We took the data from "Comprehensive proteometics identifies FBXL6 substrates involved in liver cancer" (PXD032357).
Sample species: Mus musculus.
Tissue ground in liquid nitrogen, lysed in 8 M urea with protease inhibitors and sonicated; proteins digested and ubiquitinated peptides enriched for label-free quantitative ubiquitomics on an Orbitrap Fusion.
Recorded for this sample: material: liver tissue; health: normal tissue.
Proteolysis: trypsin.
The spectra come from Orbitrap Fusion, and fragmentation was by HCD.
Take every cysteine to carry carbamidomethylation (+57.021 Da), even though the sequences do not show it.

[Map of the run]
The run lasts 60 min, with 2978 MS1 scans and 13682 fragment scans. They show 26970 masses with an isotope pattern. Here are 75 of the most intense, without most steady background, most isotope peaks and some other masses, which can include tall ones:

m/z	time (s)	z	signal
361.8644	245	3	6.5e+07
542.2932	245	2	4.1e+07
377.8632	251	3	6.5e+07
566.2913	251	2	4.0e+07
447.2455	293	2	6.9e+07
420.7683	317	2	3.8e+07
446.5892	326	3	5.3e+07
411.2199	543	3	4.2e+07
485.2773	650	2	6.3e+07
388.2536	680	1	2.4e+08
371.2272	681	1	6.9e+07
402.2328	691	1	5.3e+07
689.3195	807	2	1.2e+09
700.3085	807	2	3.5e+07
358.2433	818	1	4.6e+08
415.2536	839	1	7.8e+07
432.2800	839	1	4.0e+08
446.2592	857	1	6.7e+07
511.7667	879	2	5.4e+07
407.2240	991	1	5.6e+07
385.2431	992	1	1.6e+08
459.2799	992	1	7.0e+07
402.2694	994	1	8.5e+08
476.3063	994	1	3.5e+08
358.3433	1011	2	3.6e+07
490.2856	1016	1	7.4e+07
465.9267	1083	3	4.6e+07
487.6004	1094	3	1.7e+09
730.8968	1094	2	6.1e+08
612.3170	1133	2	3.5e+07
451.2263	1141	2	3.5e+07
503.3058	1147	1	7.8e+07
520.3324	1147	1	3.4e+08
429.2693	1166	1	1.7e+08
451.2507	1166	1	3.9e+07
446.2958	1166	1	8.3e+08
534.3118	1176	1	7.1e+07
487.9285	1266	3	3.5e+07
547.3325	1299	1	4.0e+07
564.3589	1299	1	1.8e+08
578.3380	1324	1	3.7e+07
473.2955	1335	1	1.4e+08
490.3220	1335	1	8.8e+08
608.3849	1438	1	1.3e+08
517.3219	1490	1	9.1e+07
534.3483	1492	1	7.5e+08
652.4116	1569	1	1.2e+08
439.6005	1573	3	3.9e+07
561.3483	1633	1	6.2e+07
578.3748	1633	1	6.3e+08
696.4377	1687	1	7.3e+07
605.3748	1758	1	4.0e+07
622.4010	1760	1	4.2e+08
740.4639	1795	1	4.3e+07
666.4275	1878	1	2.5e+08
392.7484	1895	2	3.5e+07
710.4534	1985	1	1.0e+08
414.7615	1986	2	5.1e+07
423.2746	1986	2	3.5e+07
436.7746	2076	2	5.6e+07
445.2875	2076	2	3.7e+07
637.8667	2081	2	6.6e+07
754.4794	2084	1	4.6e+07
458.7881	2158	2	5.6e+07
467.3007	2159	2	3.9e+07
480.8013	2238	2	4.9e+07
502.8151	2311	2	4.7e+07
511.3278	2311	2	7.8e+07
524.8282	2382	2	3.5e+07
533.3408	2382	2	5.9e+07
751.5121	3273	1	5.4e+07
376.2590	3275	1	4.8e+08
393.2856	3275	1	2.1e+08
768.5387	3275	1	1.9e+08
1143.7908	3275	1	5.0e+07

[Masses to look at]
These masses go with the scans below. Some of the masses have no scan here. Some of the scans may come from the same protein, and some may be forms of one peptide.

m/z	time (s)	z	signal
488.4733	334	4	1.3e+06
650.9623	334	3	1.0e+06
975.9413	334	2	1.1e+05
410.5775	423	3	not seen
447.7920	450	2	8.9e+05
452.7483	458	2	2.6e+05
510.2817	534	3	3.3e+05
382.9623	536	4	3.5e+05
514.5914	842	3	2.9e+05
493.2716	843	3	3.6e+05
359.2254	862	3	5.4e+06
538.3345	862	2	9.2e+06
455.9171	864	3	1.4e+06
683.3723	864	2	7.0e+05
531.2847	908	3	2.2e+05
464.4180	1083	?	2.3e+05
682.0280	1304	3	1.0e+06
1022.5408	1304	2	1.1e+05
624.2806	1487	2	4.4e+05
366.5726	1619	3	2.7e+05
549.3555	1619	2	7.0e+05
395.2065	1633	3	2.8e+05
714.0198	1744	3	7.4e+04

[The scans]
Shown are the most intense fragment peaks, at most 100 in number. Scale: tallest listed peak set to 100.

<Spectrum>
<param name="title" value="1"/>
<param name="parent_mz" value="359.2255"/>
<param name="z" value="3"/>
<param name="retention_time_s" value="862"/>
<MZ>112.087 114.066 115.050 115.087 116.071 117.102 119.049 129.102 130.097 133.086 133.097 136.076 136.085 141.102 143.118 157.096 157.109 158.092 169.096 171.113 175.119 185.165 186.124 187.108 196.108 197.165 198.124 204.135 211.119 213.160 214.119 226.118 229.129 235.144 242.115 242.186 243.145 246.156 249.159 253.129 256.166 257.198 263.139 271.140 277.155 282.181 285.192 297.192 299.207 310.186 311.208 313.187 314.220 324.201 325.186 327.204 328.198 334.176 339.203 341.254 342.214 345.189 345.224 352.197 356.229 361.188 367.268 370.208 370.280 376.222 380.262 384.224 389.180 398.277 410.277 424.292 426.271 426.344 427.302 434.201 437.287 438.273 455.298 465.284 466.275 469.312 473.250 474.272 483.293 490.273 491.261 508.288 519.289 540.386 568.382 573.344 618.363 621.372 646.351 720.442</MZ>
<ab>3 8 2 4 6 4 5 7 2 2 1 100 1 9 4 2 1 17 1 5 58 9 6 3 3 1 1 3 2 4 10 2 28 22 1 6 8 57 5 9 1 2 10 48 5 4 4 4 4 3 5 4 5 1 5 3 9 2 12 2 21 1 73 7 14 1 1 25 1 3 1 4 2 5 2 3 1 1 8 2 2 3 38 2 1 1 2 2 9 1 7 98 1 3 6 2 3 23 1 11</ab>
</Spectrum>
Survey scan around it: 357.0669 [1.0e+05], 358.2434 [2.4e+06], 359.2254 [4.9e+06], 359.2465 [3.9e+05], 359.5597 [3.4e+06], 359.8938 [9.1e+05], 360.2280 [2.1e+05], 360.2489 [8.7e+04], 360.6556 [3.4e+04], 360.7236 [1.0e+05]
Proposed peptide: IK(gg)VIYVAR (0.99)
Source protein: Sulfotransferase 1A1 (Sult1a1, P52840)
Interpreted peaks:
mz,ion
112.087,immonium R-NH3
136.076,immonium Y
143.118,int. VA-CO
157.109,y1-H2O
158.092,y1-NH3
171.113,int. VA
175.119,y1
185.165,int. VI-CO
213.160,int. VI
229.129,y2-NH3
235.144,int. YV-CO
246.156,y2
249.159,int. IY-CO
263.139,int. YV
277.155,int. IY
314.220,int. K(gg)V-CO
328.198,y3-NH3
334.176,int. YVA
339.203,b2-NH3
342.214,int. K(gg)V
345.224,y3
356.229,b2
376.222,int. VIY
427.302,a3
437.287,b3-H2O
438.273,b3-NH3
455.298,b3
491.261,y4-NH3
508.288,y4
540.386,a4
568.382,b4
618.363,int. K(gg)VIY
621.372,y5
720.442,y6

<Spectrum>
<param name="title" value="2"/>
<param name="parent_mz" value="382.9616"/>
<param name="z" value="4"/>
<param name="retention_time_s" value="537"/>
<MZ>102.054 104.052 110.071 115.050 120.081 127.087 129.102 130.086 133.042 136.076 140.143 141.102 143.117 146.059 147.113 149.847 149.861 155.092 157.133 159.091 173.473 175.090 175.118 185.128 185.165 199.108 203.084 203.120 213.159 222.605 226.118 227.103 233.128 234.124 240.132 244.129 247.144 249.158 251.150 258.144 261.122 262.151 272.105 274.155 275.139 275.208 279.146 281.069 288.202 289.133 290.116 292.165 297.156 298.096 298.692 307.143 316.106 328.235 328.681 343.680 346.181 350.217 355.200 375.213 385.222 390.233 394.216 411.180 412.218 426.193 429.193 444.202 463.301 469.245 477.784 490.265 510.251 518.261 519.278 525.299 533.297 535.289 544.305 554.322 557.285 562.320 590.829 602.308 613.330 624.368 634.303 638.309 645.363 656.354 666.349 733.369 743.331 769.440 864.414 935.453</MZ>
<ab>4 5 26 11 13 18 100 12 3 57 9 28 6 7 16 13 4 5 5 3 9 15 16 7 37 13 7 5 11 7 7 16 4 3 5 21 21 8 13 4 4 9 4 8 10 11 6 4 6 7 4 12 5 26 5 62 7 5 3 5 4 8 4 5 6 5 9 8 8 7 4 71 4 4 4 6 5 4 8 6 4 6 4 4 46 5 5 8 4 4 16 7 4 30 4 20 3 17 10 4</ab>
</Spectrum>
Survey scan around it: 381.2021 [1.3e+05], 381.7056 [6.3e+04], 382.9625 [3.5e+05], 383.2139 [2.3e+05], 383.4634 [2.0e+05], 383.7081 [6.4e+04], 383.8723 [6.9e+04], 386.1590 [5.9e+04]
Proposed peptide: KYPEK(gg)LVIHCK (0.98)
Source protein: Myotubularin-related protein 12 (Mtmr12, Q80TA6)
Interpreted peaks:
mz,ion
102.054,immonium E
110.071,immonium H
129.102,y1-H2O
130.086,y1-NH3
133.042,immonium C(cam)
136.076,immonium Y
147.113,y1
222.605,y3^2
274.155,b2-H2O
275.139,b2-NH3
279.146,y4^2
289.133,y2-H2O
290.116,y2-NH3
292.165,b2
307.143,y2
328.681,y5^2
350.217,int. VIH
385.222,y6^2
411.180,int. IHC
426.193,y3-H2O
444.202,y3
463.301,int. LVIH
490.265,a4
510.251,int. VIHC
518.261,b4
557.285,y4
656.354,y5
769.440,y6

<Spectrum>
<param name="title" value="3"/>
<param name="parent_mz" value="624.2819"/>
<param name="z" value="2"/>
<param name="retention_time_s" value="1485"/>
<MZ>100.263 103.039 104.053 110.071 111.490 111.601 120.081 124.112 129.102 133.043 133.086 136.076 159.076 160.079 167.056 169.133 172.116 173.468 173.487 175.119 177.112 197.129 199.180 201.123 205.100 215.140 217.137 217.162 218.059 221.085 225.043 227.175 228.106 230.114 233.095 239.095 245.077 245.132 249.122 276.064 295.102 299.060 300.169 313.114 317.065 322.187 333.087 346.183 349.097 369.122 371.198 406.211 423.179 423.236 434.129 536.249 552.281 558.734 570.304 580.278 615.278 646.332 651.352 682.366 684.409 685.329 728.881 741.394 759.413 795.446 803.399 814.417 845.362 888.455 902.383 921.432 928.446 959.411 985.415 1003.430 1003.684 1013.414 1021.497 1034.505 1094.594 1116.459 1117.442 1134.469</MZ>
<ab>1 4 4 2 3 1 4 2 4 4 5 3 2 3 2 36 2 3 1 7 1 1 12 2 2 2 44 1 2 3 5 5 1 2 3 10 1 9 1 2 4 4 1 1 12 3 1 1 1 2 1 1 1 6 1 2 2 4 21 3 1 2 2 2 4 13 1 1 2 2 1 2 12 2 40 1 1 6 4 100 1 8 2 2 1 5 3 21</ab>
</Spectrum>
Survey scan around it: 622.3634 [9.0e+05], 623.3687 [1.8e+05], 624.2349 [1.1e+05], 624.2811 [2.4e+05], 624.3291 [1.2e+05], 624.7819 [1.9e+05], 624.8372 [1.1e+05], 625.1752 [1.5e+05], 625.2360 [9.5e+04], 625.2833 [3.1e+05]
Proposed peptide: LMTGCDFTFR (0.50) / IMTGCDFTFR (0.50)
Source protein: Sulfotransferase 1A1 (Sult1a1, P52840)
Interpreted peaks for the first candidate:
mz,ion
104.053,immonium M
120.081,immonium F
133.043,immonium C(cam)
159.076,int. TG
175.119,y1
205.100,int. MT-CO
217.137,a2
218.059,int. GC
233.095,int. MT
245.132,b2
249.122,int. FT
276.064,int. CD
322.187,y2
333.087,int. GCD
346.183,b3
406.211,y3-NH3
423.236,y3
558.734,y9-H2O^2
570.304,y4
615.278,precursor-H2O^2
685.329,y5
845.362,y6
902.383,y7
985.415,y8-H2O
1003.430,y8
1116.459,y9-H2O
1117.442,y9-NH3
1134.469,y9

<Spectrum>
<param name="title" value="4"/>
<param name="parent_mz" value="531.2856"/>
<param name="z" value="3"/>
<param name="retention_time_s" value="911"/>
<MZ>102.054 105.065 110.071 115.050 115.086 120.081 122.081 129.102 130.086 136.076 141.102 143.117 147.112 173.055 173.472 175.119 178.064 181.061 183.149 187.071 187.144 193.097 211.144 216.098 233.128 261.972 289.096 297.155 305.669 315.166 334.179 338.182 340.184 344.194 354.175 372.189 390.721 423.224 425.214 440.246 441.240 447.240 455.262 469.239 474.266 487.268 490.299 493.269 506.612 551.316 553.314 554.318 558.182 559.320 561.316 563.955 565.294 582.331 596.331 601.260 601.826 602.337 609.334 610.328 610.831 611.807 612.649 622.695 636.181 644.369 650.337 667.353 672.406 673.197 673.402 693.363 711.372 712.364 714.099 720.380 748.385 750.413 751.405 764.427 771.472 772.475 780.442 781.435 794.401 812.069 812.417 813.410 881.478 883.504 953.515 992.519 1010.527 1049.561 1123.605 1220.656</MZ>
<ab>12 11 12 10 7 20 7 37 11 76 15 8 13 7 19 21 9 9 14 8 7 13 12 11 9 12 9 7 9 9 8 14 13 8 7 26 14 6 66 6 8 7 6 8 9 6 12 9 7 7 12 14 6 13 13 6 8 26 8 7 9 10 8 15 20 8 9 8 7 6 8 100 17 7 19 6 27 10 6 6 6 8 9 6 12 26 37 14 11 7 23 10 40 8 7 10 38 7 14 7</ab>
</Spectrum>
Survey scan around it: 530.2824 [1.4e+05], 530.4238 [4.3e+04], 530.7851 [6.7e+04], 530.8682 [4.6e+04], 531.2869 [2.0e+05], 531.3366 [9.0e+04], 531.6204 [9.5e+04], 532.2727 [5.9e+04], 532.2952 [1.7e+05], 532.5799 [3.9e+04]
Proposed peptide: no peptide assigned

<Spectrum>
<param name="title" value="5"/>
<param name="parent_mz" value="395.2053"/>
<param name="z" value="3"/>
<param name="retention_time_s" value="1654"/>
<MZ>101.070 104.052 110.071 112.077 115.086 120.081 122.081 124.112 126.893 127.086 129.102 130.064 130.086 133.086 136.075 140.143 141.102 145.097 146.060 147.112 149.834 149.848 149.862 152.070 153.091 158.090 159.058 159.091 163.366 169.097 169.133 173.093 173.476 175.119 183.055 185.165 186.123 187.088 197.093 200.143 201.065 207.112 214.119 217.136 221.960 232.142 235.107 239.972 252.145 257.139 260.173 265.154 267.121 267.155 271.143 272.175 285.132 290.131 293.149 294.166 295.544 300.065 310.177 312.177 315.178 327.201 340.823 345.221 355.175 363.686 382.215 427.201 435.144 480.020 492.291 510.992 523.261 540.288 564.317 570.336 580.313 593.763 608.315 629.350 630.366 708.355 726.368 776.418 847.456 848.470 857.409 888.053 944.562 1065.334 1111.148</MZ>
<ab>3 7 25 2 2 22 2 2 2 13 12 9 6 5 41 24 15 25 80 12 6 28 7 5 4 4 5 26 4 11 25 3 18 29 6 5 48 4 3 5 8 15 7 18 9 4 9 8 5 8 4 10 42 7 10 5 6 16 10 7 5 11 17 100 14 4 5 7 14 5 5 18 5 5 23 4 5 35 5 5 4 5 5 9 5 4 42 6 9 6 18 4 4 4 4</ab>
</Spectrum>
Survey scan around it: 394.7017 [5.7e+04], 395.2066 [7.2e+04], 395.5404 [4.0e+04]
Proposed peptide: NVIMWLDHR (0.99)
Source protein: FGGY carbohydrate kinase domain-containing protein (Fggy, A2AJL3)
Interpreted peaks:
mz,ion
104.052,immonium M
110.071,immonium H
158.090,y1-NH3
159.091,immonium W
175.119,y1
186.123,a2
197.093,b2-NH3
214.119,b2
294.166,y2-H2O
310.177,b3-NH3
312.177,y2
327.201,b3
355.175,y5-NH3^2
363.686,y5^2
427.201,y3
523.261,y4-NH3
540.288,y4
708.355,y5-H2O
726.368,y5
857.409,y6

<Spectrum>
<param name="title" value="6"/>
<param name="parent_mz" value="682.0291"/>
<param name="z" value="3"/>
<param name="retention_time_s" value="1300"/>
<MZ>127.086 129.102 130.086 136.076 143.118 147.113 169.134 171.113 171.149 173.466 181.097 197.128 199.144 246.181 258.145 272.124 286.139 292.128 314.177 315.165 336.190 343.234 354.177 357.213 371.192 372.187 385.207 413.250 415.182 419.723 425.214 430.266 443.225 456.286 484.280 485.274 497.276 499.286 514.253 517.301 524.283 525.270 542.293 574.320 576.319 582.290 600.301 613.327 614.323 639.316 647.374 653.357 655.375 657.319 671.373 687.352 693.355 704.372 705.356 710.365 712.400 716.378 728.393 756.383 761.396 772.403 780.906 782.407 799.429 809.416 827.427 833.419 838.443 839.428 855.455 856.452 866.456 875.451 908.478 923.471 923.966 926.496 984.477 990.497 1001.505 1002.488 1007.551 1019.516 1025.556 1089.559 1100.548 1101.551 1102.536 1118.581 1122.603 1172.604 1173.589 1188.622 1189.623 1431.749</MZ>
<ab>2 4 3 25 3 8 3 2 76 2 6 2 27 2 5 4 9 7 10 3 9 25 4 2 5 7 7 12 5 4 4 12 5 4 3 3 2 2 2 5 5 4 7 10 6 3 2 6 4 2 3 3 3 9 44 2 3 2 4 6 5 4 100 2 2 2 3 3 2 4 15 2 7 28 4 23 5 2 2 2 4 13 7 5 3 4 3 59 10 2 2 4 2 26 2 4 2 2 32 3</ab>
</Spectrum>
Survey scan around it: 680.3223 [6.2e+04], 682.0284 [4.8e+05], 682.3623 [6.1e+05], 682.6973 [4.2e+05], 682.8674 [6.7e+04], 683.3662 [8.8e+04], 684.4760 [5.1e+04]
Proposed peptide: VVDGLEK(gg)AVYQGPGSSPVK (0.99)
Source protein: Catechol O-methyltransferase (Comt, O88587)
Interpreted peaks:
mz,ion
129.102,y1-H2O
130.086,y1-NH3
136.076,immonium Y
143.118,int. GL-CO
147.113,y1
169.134,int. PV-CO
171.113,int. GL
171.149,a2
197.128,int. PV
199.144,b2
246.181,y2
272.124,int. VDG
286.139,int. DGL
292.128,int. YQ
336.190,y7^2
343.234,y3
354.177,int. EK(gg)-H2O
371.192,b4
372.187,int. EK(gg)
385.207,int. VDGL
413.250,int. K(gg)AV
415.182,int. DGLE
419.723,b7-NH3^2
425.214,int. EK(gg)A-H2O
430.266,y4
443.225,int. EK(gg)A
484.280,b5
485.274,int. LEK(gg)
499.286,y5-H2O
517.301,y5
525.270,int. PGSSPV
542.293,int. GLEK(gg)
574.320,y6
653.357,y7-H2O
671.373,y7
687.352,b12^2
716.378,y13^2
728.393,y8
780.906,y14^2
839.428,y9-NH3
855.455,b7
856.452,y9
908.478,b8-H2O
923.471,y17^2
923.966,y17^2 isotope
926.496,b8
1001.505,y10-H2O
1002.488,y10-NH3
1007.551,b9-H2O
1019.516,y10
1025.556,b9
1101.551,y11-NH3
1118.581,y11
1172.604,y12-NH3
1188.622,b10
1189.623,y12
1431.749,y13

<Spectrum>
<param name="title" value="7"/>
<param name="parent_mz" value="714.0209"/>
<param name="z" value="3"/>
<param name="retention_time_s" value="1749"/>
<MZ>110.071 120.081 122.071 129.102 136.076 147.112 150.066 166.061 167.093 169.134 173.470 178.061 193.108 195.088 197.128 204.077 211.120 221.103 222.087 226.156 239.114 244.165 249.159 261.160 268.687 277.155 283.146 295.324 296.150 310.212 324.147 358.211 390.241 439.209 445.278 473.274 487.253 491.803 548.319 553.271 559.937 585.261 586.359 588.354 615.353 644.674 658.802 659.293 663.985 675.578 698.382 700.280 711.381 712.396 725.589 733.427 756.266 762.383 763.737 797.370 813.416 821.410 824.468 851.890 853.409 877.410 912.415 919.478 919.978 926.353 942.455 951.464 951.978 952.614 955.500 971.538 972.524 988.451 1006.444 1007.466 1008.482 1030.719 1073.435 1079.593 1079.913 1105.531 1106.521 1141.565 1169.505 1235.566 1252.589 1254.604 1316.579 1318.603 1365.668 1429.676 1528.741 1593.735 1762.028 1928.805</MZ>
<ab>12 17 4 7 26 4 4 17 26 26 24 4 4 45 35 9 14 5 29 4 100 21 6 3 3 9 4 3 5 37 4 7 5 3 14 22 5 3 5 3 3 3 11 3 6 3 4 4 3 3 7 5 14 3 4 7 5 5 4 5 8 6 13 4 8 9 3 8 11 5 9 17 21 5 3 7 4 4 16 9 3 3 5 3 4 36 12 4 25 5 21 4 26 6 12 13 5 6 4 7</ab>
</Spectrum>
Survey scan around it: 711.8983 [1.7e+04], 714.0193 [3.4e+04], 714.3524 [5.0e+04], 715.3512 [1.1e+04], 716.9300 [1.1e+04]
Proposed peptide: THPVLYLFYEDM(ox)KENPK (0.99)
Source protein: Sulfotransferase 1A1 (Sult1a1, P52840)
Interpreted peaks:
mz,ion
110.071,immonium H
120.081,immonium F
129.102,y1-H2O
136.076,immonium Y
147.112,y1
211.120,a2
221.103,b2-H2O
226.156,y2-H2O
239.114,b2
244.165,y2
310.212,int. PVL
358.211,y3
390.241,int. LYL
439.209,y7^2
473.274,int. PVLY
487.253,y4
548.319,b5
585.261,y9^2
586.359,int. PVLYL
615.353,y5
658.802,y10^2
698.382,y6-CH4SO
711.381,b6
733.427,int. PVLYLF
762.383,y6
813.416,y7-CH4SO
821.410,y13-CH4SO^2
824.468,b7
853.409,y13^2
877.410,y7
919.478,y15-CH4SO^2
919.978,y15-CH4SO^2 isotope
942.455,y15-H2O^2
951.464,y15^2
971.538,b8
988.451,y8-H2O
1006.444,y8
1169.505,y9
1252.589,y10-CH4SO
1316.579,y10
1365.668,y11-CH4SO
1429.676,y11
1528.741,y12-CH4SO

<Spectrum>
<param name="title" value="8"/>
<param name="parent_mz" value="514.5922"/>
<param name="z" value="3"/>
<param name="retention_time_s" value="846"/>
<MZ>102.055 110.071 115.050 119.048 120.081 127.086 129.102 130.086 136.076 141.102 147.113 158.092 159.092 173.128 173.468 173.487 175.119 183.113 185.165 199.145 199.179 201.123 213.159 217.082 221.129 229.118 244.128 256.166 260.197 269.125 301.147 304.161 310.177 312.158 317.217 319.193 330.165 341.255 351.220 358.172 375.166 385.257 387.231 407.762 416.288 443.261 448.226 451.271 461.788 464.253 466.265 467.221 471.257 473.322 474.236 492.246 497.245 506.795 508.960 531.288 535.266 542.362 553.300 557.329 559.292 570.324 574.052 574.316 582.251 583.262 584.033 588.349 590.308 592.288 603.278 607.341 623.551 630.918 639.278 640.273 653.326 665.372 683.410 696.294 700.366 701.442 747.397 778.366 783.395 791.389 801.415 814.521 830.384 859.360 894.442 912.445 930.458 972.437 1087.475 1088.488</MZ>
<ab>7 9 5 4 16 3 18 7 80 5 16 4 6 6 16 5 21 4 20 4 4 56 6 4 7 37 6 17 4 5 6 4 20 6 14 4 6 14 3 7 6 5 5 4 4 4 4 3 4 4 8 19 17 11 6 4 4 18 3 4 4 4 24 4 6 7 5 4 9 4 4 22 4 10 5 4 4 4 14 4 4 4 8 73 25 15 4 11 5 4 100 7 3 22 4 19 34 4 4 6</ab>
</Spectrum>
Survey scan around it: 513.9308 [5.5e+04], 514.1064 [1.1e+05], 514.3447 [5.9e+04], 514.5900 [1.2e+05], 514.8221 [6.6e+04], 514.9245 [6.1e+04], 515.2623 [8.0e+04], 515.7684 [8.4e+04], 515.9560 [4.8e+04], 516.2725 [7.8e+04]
Proposed peptide: LVK(gg)DIYGGDYER (0.99)
Source protein: Pantothenate kinase 1 (Pank1, Q8K4K6)
Interpreted peaks:
mz,ion
102.055,immonium E
136.076,immonium Y
158.092,y1-NH3
175.119,y1
185.165,a2
213.159,b2
304.161,y2
467.221,y3
471.257,int. K(gg)DI
553.300,b4-NH3
570.324,b4
582.251,y4
639.278,y5
683.410,b5
696.294,y6
859.360,y7
972.437,y8
1087.475,y9

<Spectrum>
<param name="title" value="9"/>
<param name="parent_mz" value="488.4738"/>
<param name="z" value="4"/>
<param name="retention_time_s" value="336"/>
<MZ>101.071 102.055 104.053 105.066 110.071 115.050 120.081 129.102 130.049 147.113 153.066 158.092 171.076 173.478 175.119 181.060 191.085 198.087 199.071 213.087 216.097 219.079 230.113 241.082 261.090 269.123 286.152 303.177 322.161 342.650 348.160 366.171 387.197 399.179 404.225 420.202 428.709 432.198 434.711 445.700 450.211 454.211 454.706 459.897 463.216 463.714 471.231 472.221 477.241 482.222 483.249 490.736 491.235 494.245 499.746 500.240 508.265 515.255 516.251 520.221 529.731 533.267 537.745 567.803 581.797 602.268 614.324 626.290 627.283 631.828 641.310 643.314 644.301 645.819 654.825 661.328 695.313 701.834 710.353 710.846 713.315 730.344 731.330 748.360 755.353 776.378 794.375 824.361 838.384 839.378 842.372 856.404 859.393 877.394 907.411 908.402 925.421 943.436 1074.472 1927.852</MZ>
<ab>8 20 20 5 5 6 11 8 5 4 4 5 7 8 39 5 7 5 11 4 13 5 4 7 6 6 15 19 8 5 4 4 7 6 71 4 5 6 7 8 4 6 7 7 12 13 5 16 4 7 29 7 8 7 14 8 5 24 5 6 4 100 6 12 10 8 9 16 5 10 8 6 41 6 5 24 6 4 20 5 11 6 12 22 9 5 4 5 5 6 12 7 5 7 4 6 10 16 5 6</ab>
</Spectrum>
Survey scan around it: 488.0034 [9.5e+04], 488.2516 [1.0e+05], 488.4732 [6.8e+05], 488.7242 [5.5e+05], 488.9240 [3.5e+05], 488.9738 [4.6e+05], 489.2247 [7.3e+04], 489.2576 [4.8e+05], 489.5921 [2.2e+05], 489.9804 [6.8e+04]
Proposed peptide: NK(gg)HFNTSMESQETQR (0.99)
Source protein: Immunity-related GTPase family M protein 2 (Irgm2, A0A140LIF8)
Interpreted peaks:
mz,ion
101.071,immonium Q
102.055,immonium E
104.053,immonium M
110.071,immonium H
120.081,immonium F
158.092,y1-NH3
175.119,y1
191.085,int. SM-CO
198.087,int. NT-H2O
216.097,int. NT
219.079,int. SM
230.113,int. TQ
261.090,int. ME
286.152,y2-NH3
303.177,y2
322.161,y5-H2O^2
366.171,y6-NH3^2
387.197,y3-NH3
399.179,int. HFN
404.225,y3
428.709,b6^2
463.216,b7-H2O^2
463.714,b7-NH3^2
472.221,b7^2
494.245,b3
515.255,y4-H2O
516.251,y4-NH3
533.267,y4
537.745,b8^2
602.268,b9^2
641.310,b4
643.314,y5-H2O
644.301,y5-NH3
661.328,y5
730.344,y6-H2O
731.330,y6-NH3
748.360,y6
755.353,b5
838.384,b6-H2O
839.378,b6-NH3
856.404,b6
859.393,y7-H2O
877.394,y7
925.421,b7-H2O
943.436,b7
1074.472,b8

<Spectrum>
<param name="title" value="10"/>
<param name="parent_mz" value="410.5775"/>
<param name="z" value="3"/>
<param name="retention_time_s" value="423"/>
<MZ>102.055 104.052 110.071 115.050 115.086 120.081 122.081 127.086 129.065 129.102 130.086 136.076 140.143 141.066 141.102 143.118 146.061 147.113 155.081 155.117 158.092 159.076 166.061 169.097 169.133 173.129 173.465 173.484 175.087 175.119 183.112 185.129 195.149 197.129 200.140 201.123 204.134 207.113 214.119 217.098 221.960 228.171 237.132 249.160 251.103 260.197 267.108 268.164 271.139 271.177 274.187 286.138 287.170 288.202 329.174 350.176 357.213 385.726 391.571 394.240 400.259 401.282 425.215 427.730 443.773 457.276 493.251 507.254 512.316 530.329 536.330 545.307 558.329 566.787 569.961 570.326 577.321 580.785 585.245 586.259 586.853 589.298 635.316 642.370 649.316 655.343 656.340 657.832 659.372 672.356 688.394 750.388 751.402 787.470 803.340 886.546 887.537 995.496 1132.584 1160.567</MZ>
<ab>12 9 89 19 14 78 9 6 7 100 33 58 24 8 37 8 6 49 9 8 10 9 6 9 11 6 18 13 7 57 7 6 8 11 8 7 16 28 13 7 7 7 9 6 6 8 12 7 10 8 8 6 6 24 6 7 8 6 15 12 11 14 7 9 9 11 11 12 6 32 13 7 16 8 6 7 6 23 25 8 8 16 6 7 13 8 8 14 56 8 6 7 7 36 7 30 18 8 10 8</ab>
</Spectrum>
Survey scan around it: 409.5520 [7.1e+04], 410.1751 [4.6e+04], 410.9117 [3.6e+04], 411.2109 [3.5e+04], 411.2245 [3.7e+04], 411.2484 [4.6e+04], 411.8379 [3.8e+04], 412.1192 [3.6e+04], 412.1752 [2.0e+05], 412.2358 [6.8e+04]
Proposed peptide: TK(gg)VKEELLR (0.99)
Source protein: Peptide-N(4)-(N-acetyl-beta-glucosaminyl)asparagine amidase (Ngly1, Q9JI78)
Interpreted peaks:
mz,ion
102.055,immonium E
158.092,y1-NH3
175.119,y1
271.177,y2-NH3
288.202,y2
385.726,y6-NH3^2
394.240,y6^2
401.282,y3
443.773,y7^2
512.316,y4-H2O
530.329,y4
659.372,y5
787.470,y6
886.546,y7

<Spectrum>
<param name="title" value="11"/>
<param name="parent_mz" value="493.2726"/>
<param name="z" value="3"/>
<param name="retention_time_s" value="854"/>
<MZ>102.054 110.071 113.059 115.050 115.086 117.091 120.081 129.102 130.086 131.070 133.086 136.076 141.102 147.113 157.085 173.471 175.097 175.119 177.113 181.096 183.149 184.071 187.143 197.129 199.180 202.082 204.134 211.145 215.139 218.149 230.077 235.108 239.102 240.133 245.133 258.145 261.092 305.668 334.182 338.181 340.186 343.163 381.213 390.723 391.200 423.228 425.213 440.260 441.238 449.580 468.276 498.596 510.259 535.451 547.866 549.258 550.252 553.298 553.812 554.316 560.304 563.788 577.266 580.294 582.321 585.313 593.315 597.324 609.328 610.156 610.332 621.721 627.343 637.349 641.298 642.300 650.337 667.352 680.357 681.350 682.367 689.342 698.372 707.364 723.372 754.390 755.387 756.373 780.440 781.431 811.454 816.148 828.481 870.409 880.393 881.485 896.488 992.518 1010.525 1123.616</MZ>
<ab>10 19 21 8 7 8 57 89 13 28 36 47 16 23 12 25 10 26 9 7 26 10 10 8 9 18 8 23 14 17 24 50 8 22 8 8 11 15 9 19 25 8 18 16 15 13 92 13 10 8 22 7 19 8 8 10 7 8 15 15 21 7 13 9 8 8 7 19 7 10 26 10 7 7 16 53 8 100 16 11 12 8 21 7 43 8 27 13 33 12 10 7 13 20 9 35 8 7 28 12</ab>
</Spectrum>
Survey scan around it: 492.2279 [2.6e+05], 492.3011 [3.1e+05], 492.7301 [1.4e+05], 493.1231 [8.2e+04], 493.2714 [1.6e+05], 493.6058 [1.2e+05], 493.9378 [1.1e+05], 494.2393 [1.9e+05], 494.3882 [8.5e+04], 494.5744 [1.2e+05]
Proposed peptide: KEPLETLK(gg)SYR (0.99)
Source protein: Mitochondrial amidoxime reducing component 2 (Mtarc2, Q922Q1) (or a close relative)
Interpreted peaks:
mz,ion
102.054,immonium E
136.076,immonium Y
175.119,y1
240.133,b2-H2O
258.145,b2
334.182,y4^2
338.181,y2
340.186,int. EPL
390.723,y5^2
425.213,y3
441.238,y6^2
468.276,b4
553.298,y8-H2O^2
554.316,int. PLETL
580.294,b5-NH3
597.324,b5
667.352,y4
680.357,b6-H2O
681.350,b6-NH3
698.372,b6
780.440,y5
811.454,b7
881.485,y6
992.518,y7-H2O
1010.525,y7
1123.616,y8

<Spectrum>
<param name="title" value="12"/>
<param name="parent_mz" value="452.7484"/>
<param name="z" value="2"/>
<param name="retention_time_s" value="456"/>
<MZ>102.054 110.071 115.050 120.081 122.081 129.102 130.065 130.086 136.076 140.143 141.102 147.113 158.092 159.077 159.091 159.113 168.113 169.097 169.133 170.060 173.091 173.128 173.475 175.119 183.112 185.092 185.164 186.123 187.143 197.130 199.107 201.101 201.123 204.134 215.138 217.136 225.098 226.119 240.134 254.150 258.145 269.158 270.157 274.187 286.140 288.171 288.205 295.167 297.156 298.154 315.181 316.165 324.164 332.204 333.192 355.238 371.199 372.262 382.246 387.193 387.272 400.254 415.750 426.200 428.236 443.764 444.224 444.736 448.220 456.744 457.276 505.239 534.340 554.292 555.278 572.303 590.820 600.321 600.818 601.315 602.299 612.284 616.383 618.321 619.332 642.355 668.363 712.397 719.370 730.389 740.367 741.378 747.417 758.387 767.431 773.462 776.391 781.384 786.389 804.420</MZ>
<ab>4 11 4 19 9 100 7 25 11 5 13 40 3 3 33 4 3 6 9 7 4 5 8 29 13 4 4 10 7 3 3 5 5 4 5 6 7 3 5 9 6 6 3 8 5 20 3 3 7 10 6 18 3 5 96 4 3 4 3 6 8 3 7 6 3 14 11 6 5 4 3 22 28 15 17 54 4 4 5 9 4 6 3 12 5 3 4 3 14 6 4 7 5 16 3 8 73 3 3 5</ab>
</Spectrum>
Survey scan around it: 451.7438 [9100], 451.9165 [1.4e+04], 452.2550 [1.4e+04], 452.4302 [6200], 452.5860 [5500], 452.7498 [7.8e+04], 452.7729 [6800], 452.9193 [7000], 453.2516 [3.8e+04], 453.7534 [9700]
Proposed peptide: KGTIGDWK (0.99)
Source protein: Sulfotransferase 1A1 (Sult1a1, P52840) (or a close relative)
Interpreted peaks:
mz,ion
129.102,y1-H2O
130.086,y1-NH3
147.113,y1
159.077,int. GT
159.091,immonium W
168.113,b2-H2O
169.097,b2-NH3
186.123,b2
187.143,int. TI-CO
197.130,int. TI-H2O
215.138,int. TI
269.158,b3-H2O
286.140,int. IGD
315.181,y2-H2O
316.165,y2-NH3
333.192,y2
372.262,a4
382.246,b4-H2O
400.254,b4
448.220,y3
457.276,b5
505.239,y4
554.292,b6-H2O
555.278,b6-NH3
572.303,b6
618.321,y5
719.370,y6
730.389,a7
740.367,b7-H2O
758.387,b7
776.391,y7

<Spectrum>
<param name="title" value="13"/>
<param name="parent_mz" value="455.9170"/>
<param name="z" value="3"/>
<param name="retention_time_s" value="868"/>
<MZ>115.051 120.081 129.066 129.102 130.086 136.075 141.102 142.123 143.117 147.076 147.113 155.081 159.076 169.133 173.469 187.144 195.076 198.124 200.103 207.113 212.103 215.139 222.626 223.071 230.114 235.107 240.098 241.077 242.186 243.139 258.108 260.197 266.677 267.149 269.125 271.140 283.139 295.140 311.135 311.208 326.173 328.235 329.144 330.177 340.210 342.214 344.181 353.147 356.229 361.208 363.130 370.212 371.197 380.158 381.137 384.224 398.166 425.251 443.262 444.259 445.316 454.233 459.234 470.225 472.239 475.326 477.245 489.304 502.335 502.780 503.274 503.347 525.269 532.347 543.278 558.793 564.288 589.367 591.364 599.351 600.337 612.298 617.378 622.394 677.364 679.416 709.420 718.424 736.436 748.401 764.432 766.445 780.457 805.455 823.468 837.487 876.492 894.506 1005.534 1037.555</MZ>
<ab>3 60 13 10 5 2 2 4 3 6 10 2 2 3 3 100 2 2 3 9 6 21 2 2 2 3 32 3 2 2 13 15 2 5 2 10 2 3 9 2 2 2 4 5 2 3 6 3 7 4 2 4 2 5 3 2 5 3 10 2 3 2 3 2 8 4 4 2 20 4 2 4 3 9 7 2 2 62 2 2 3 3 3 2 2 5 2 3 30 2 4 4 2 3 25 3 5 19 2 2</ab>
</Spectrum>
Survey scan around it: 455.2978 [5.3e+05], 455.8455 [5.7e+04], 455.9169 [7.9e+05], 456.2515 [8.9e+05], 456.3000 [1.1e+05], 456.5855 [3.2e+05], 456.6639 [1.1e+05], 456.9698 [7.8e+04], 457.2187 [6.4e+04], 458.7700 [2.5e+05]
Proposed peptide: TIEQASFSK(gg)LK (0.99)
Source protein: UbiE1 (Tmt1a, Q1XG79)
Interpreted peaks:
mz,ion
120.081,immonium F
129.102,y1-H2O
130.086,y1-NH3
147.113,y1
159.076,int. AS
187.144,a2
200.103,int. QA
207.113,int. SF-CO
215.139,b2
230.114,int. EQ-CO
235.107,int. SF
240.098,int. EQ-H2O
242.186,y2-H2O
258.108,int. EQ
260.197,y2
311.135,int. EQA-H2O
326.173,b3-H2O
328.235,int. K(gg)L-CO
329.144,int. EQA
330.177,int. SK(gg)
344.181,b3
356.229,int. K(gg)L
425.251,int. SK(gg)L-H2O
443.262,int. SK(gg)L
454.233,b4-H2O
459.234,int. FSK(gg)-H2O
472.239,b4
477.245,int. FSK(gg)
502.335,y3
502.780,y8-H2O^2
503.274,y8-NH3^2
525.269,b5-H2O
543.278,b5
589.367,y4
612.298,b6-H2O
718.424,y5-H2O
736.436,y5
805.455,y6-H2O
823.468,y6
876.492,y7-H2O
894.506,y7
1005.534,y8-NH3

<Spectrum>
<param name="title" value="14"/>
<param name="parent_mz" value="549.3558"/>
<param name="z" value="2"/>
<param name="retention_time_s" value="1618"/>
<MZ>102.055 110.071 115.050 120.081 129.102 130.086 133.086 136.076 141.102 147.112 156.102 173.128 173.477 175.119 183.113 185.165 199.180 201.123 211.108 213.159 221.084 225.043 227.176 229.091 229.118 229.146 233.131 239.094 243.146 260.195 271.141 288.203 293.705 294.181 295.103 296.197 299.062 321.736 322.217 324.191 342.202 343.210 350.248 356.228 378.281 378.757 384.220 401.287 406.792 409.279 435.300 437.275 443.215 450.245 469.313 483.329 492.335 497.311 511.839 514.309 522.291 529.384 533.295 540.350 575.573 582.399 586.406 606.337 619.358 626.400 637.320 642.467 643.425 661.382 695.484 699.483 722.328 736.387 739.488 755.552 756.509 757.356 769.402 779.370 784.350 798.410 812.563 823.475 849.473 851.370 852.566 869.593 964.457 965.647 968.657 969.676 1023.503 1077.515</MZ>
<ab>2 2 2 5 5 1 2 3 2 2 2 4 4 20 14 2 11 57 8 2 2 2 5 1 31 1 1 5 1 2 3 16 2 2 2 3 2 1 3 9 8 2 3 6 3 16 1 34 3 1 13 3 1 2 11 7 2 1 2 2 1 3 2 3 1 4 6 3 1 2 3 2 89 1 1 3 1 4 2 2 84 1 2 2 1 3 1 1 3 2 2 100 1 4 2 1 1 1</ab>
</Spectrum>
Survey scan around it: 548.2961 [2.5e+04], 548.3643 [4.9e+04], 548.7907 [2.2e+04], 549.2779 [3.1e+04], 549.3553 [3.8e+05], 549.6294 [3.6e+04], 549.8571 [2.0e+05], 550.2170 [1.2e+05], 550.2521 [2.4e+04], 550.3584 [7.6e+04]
Proposed peptide: EVLLK(gg)ILR (0.99)
Source protein: Immunity-related GTPase family M protein 2 (Irgm2, A0A140LIF8)
Interpreted peaks:
mz,ion
102.055,a1
175.119,y1
185.165,int. VL-CO
199.180,int. LL-CO
201.123,a2
211.108,b2-H2O
213.159,int. VL
227.176,int. LL
229.118,b2
288.203,y2
322.217,y4^2
324.191,b3-H2O
342.202,b3
356.228,int. LK(gg)
378.757,y5^2
401.287,y3
435.300,y6^2
437.275,b4-H2O
469.313,int. LLK(gg)
540.350,precursor-H2O^2
582.399,int. LLK(gg)I
626.400,y4-NH3
643.425,y4
739.488,y5-NH3
756.509,y5
852.566,y6-NH3
869.593,y6
968.657,y7
Likely interfering peptide: KFYGPEGPYGVFAGR/3 at m/z 548.94, with y4 450.245, y6 606.337, y7 769.402, b7 779.370

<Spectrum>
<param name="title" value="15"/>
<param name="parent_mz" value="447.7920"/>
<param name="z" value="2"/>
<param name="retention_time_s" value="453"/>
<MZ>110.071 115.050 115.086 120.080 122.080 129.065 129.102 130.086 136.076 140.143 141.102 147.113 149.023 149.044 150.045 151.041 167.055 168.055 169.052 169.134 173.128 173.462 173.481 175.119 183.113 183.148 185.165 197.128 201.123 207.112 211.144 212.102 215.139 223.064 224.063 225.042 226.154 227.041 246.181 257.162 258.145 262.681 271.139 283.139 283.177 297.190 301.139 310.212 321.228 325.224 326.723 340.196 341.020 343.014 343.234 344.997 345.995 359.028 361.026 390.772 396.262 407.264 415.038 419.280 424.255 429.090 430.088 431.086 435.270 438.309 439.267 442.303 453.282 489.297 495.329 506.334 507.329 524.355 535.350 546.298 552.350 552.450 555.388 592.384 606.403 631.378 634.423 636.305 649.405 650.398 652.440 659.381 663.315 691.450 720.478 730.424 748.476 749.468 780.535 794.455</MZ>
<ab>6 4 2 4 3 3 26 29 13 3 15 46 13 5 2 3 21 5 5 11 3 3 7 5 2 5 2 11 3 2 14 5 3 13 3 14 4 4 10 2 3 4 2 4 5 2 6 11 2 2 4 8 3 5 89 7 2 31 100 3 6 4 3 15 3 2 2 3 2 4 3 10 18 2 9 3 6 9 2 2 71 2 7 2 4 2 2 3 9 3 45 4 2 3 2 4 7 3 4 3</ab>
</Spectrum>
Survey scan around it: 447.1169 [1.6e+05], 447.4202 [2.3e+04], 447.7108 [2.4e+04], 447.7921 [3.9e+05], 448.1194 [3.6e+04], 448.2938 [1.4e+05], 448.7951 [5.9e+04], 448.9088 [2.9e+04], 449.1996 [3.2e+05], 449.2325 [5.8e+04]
Proposed peptide: K(gg)PLVPVK (0.99)
Source protein: Sulfotransferase 1A1 (Sult1a1, P52840)
Interpreted peaks:
mz,ion
129.102,y1-H2O
130.086,y1-NH3
147.113,y1
246.181,y2
310.212,int. PLV
325.224,y3-H2O
326.723,y6^2
340.196,b2
343.234,y3
407.264,int. PLVP
435.270,b3-H2O
442.303,y4
453.282,b3
506.334,int. PLVPV
524.355,a4
552.350,b4
555.388,y5
649.405,b5
652.440,y6
720.478,a6
748.476,b6

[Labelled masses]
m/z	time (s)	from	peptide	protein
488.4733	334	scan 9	NK(gg)HFNTSMESQETQR	Irgm2
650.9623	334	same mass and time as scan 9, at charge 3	NK(gg)HFNTSMESQETQR	Irgm2
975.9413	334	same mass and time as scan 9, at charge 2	NK(gg)HFNTSMESQETQR	Irgm2
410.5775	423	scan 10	TK(gg)VKEELLR	Ngly1
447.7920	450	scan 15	K(gg)PLVPVK	Sult1a1
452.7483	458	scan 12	KGTIGDWK	Sult1a1 (or a close relative)
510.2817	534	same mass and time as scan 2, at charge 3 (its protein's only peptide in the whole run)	KYPEK(gg)LVIHCK	Mtmr12 (rests on one peptide)
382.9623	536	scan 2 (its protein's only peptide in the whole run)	KYPEK(gg)LVIHCK	Mtmr12 (rests on one peptide)
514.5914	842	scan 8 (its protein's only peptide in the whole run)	LVK(gg)DIYGGDYER	Pank1 (rests on one peptide)
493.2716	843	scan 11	KEPLETLK(gg)SYR	Mtarc2 (or a close relative)
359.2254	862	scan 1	IK(gg)VIYVAR	Sult1a1
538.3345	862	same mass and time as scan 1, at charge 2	IK(gg)VIYVAR	Sult1a1
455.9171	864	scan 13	TIEQASFSK(gg)LK	Tmt1a
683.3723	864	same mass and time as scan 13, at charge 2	TIEQASFSK(gg)LK	Tmt1a
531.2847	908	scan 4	unknown	-
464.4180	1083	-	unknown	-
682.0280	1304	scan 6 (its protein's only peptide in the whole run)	VVDGLEK(gg)AVYQGPGSSPVK	Comt (rests on one peptide)
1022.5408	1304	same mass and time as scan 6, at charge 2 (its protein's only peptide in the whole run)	VVDGLEK(gg)AVYQGPGSSPVK	Comt (rests on one peptide)
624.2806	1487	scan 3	LMTGCDFTFR (I or L uncertain)	Sult1a1
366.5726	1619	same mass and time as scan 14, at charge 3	EVLLK(gg)ILR	Irgm2
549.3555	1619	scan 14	EVLLK(gg)ILR	Irgm2
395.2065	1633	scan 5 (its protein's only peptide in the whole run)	NVIMWLDHR	Fggy (rests on one peptide)
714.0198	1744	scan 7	THPVLYLFYEDM(ox)KENPK	Sult1a1

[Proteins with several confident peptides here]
- Scans 1, 3, 7, 12 and 15: 5 peptides of Sulfotransferase 1A1 (Sult1a1, P52840). These scans cover residues 6-12, 119-126, 181-197, 254-261 and 279-288 of its 291 residues. 1 of the peptides could also come from a close relative.
- Scans 9 and 14: 2 peptides of Immunity-related GTPase family M protein 2 (Irgm2, A0A140LIF8). These scans cover residues 315-329 and 382-389 of its 395 residues.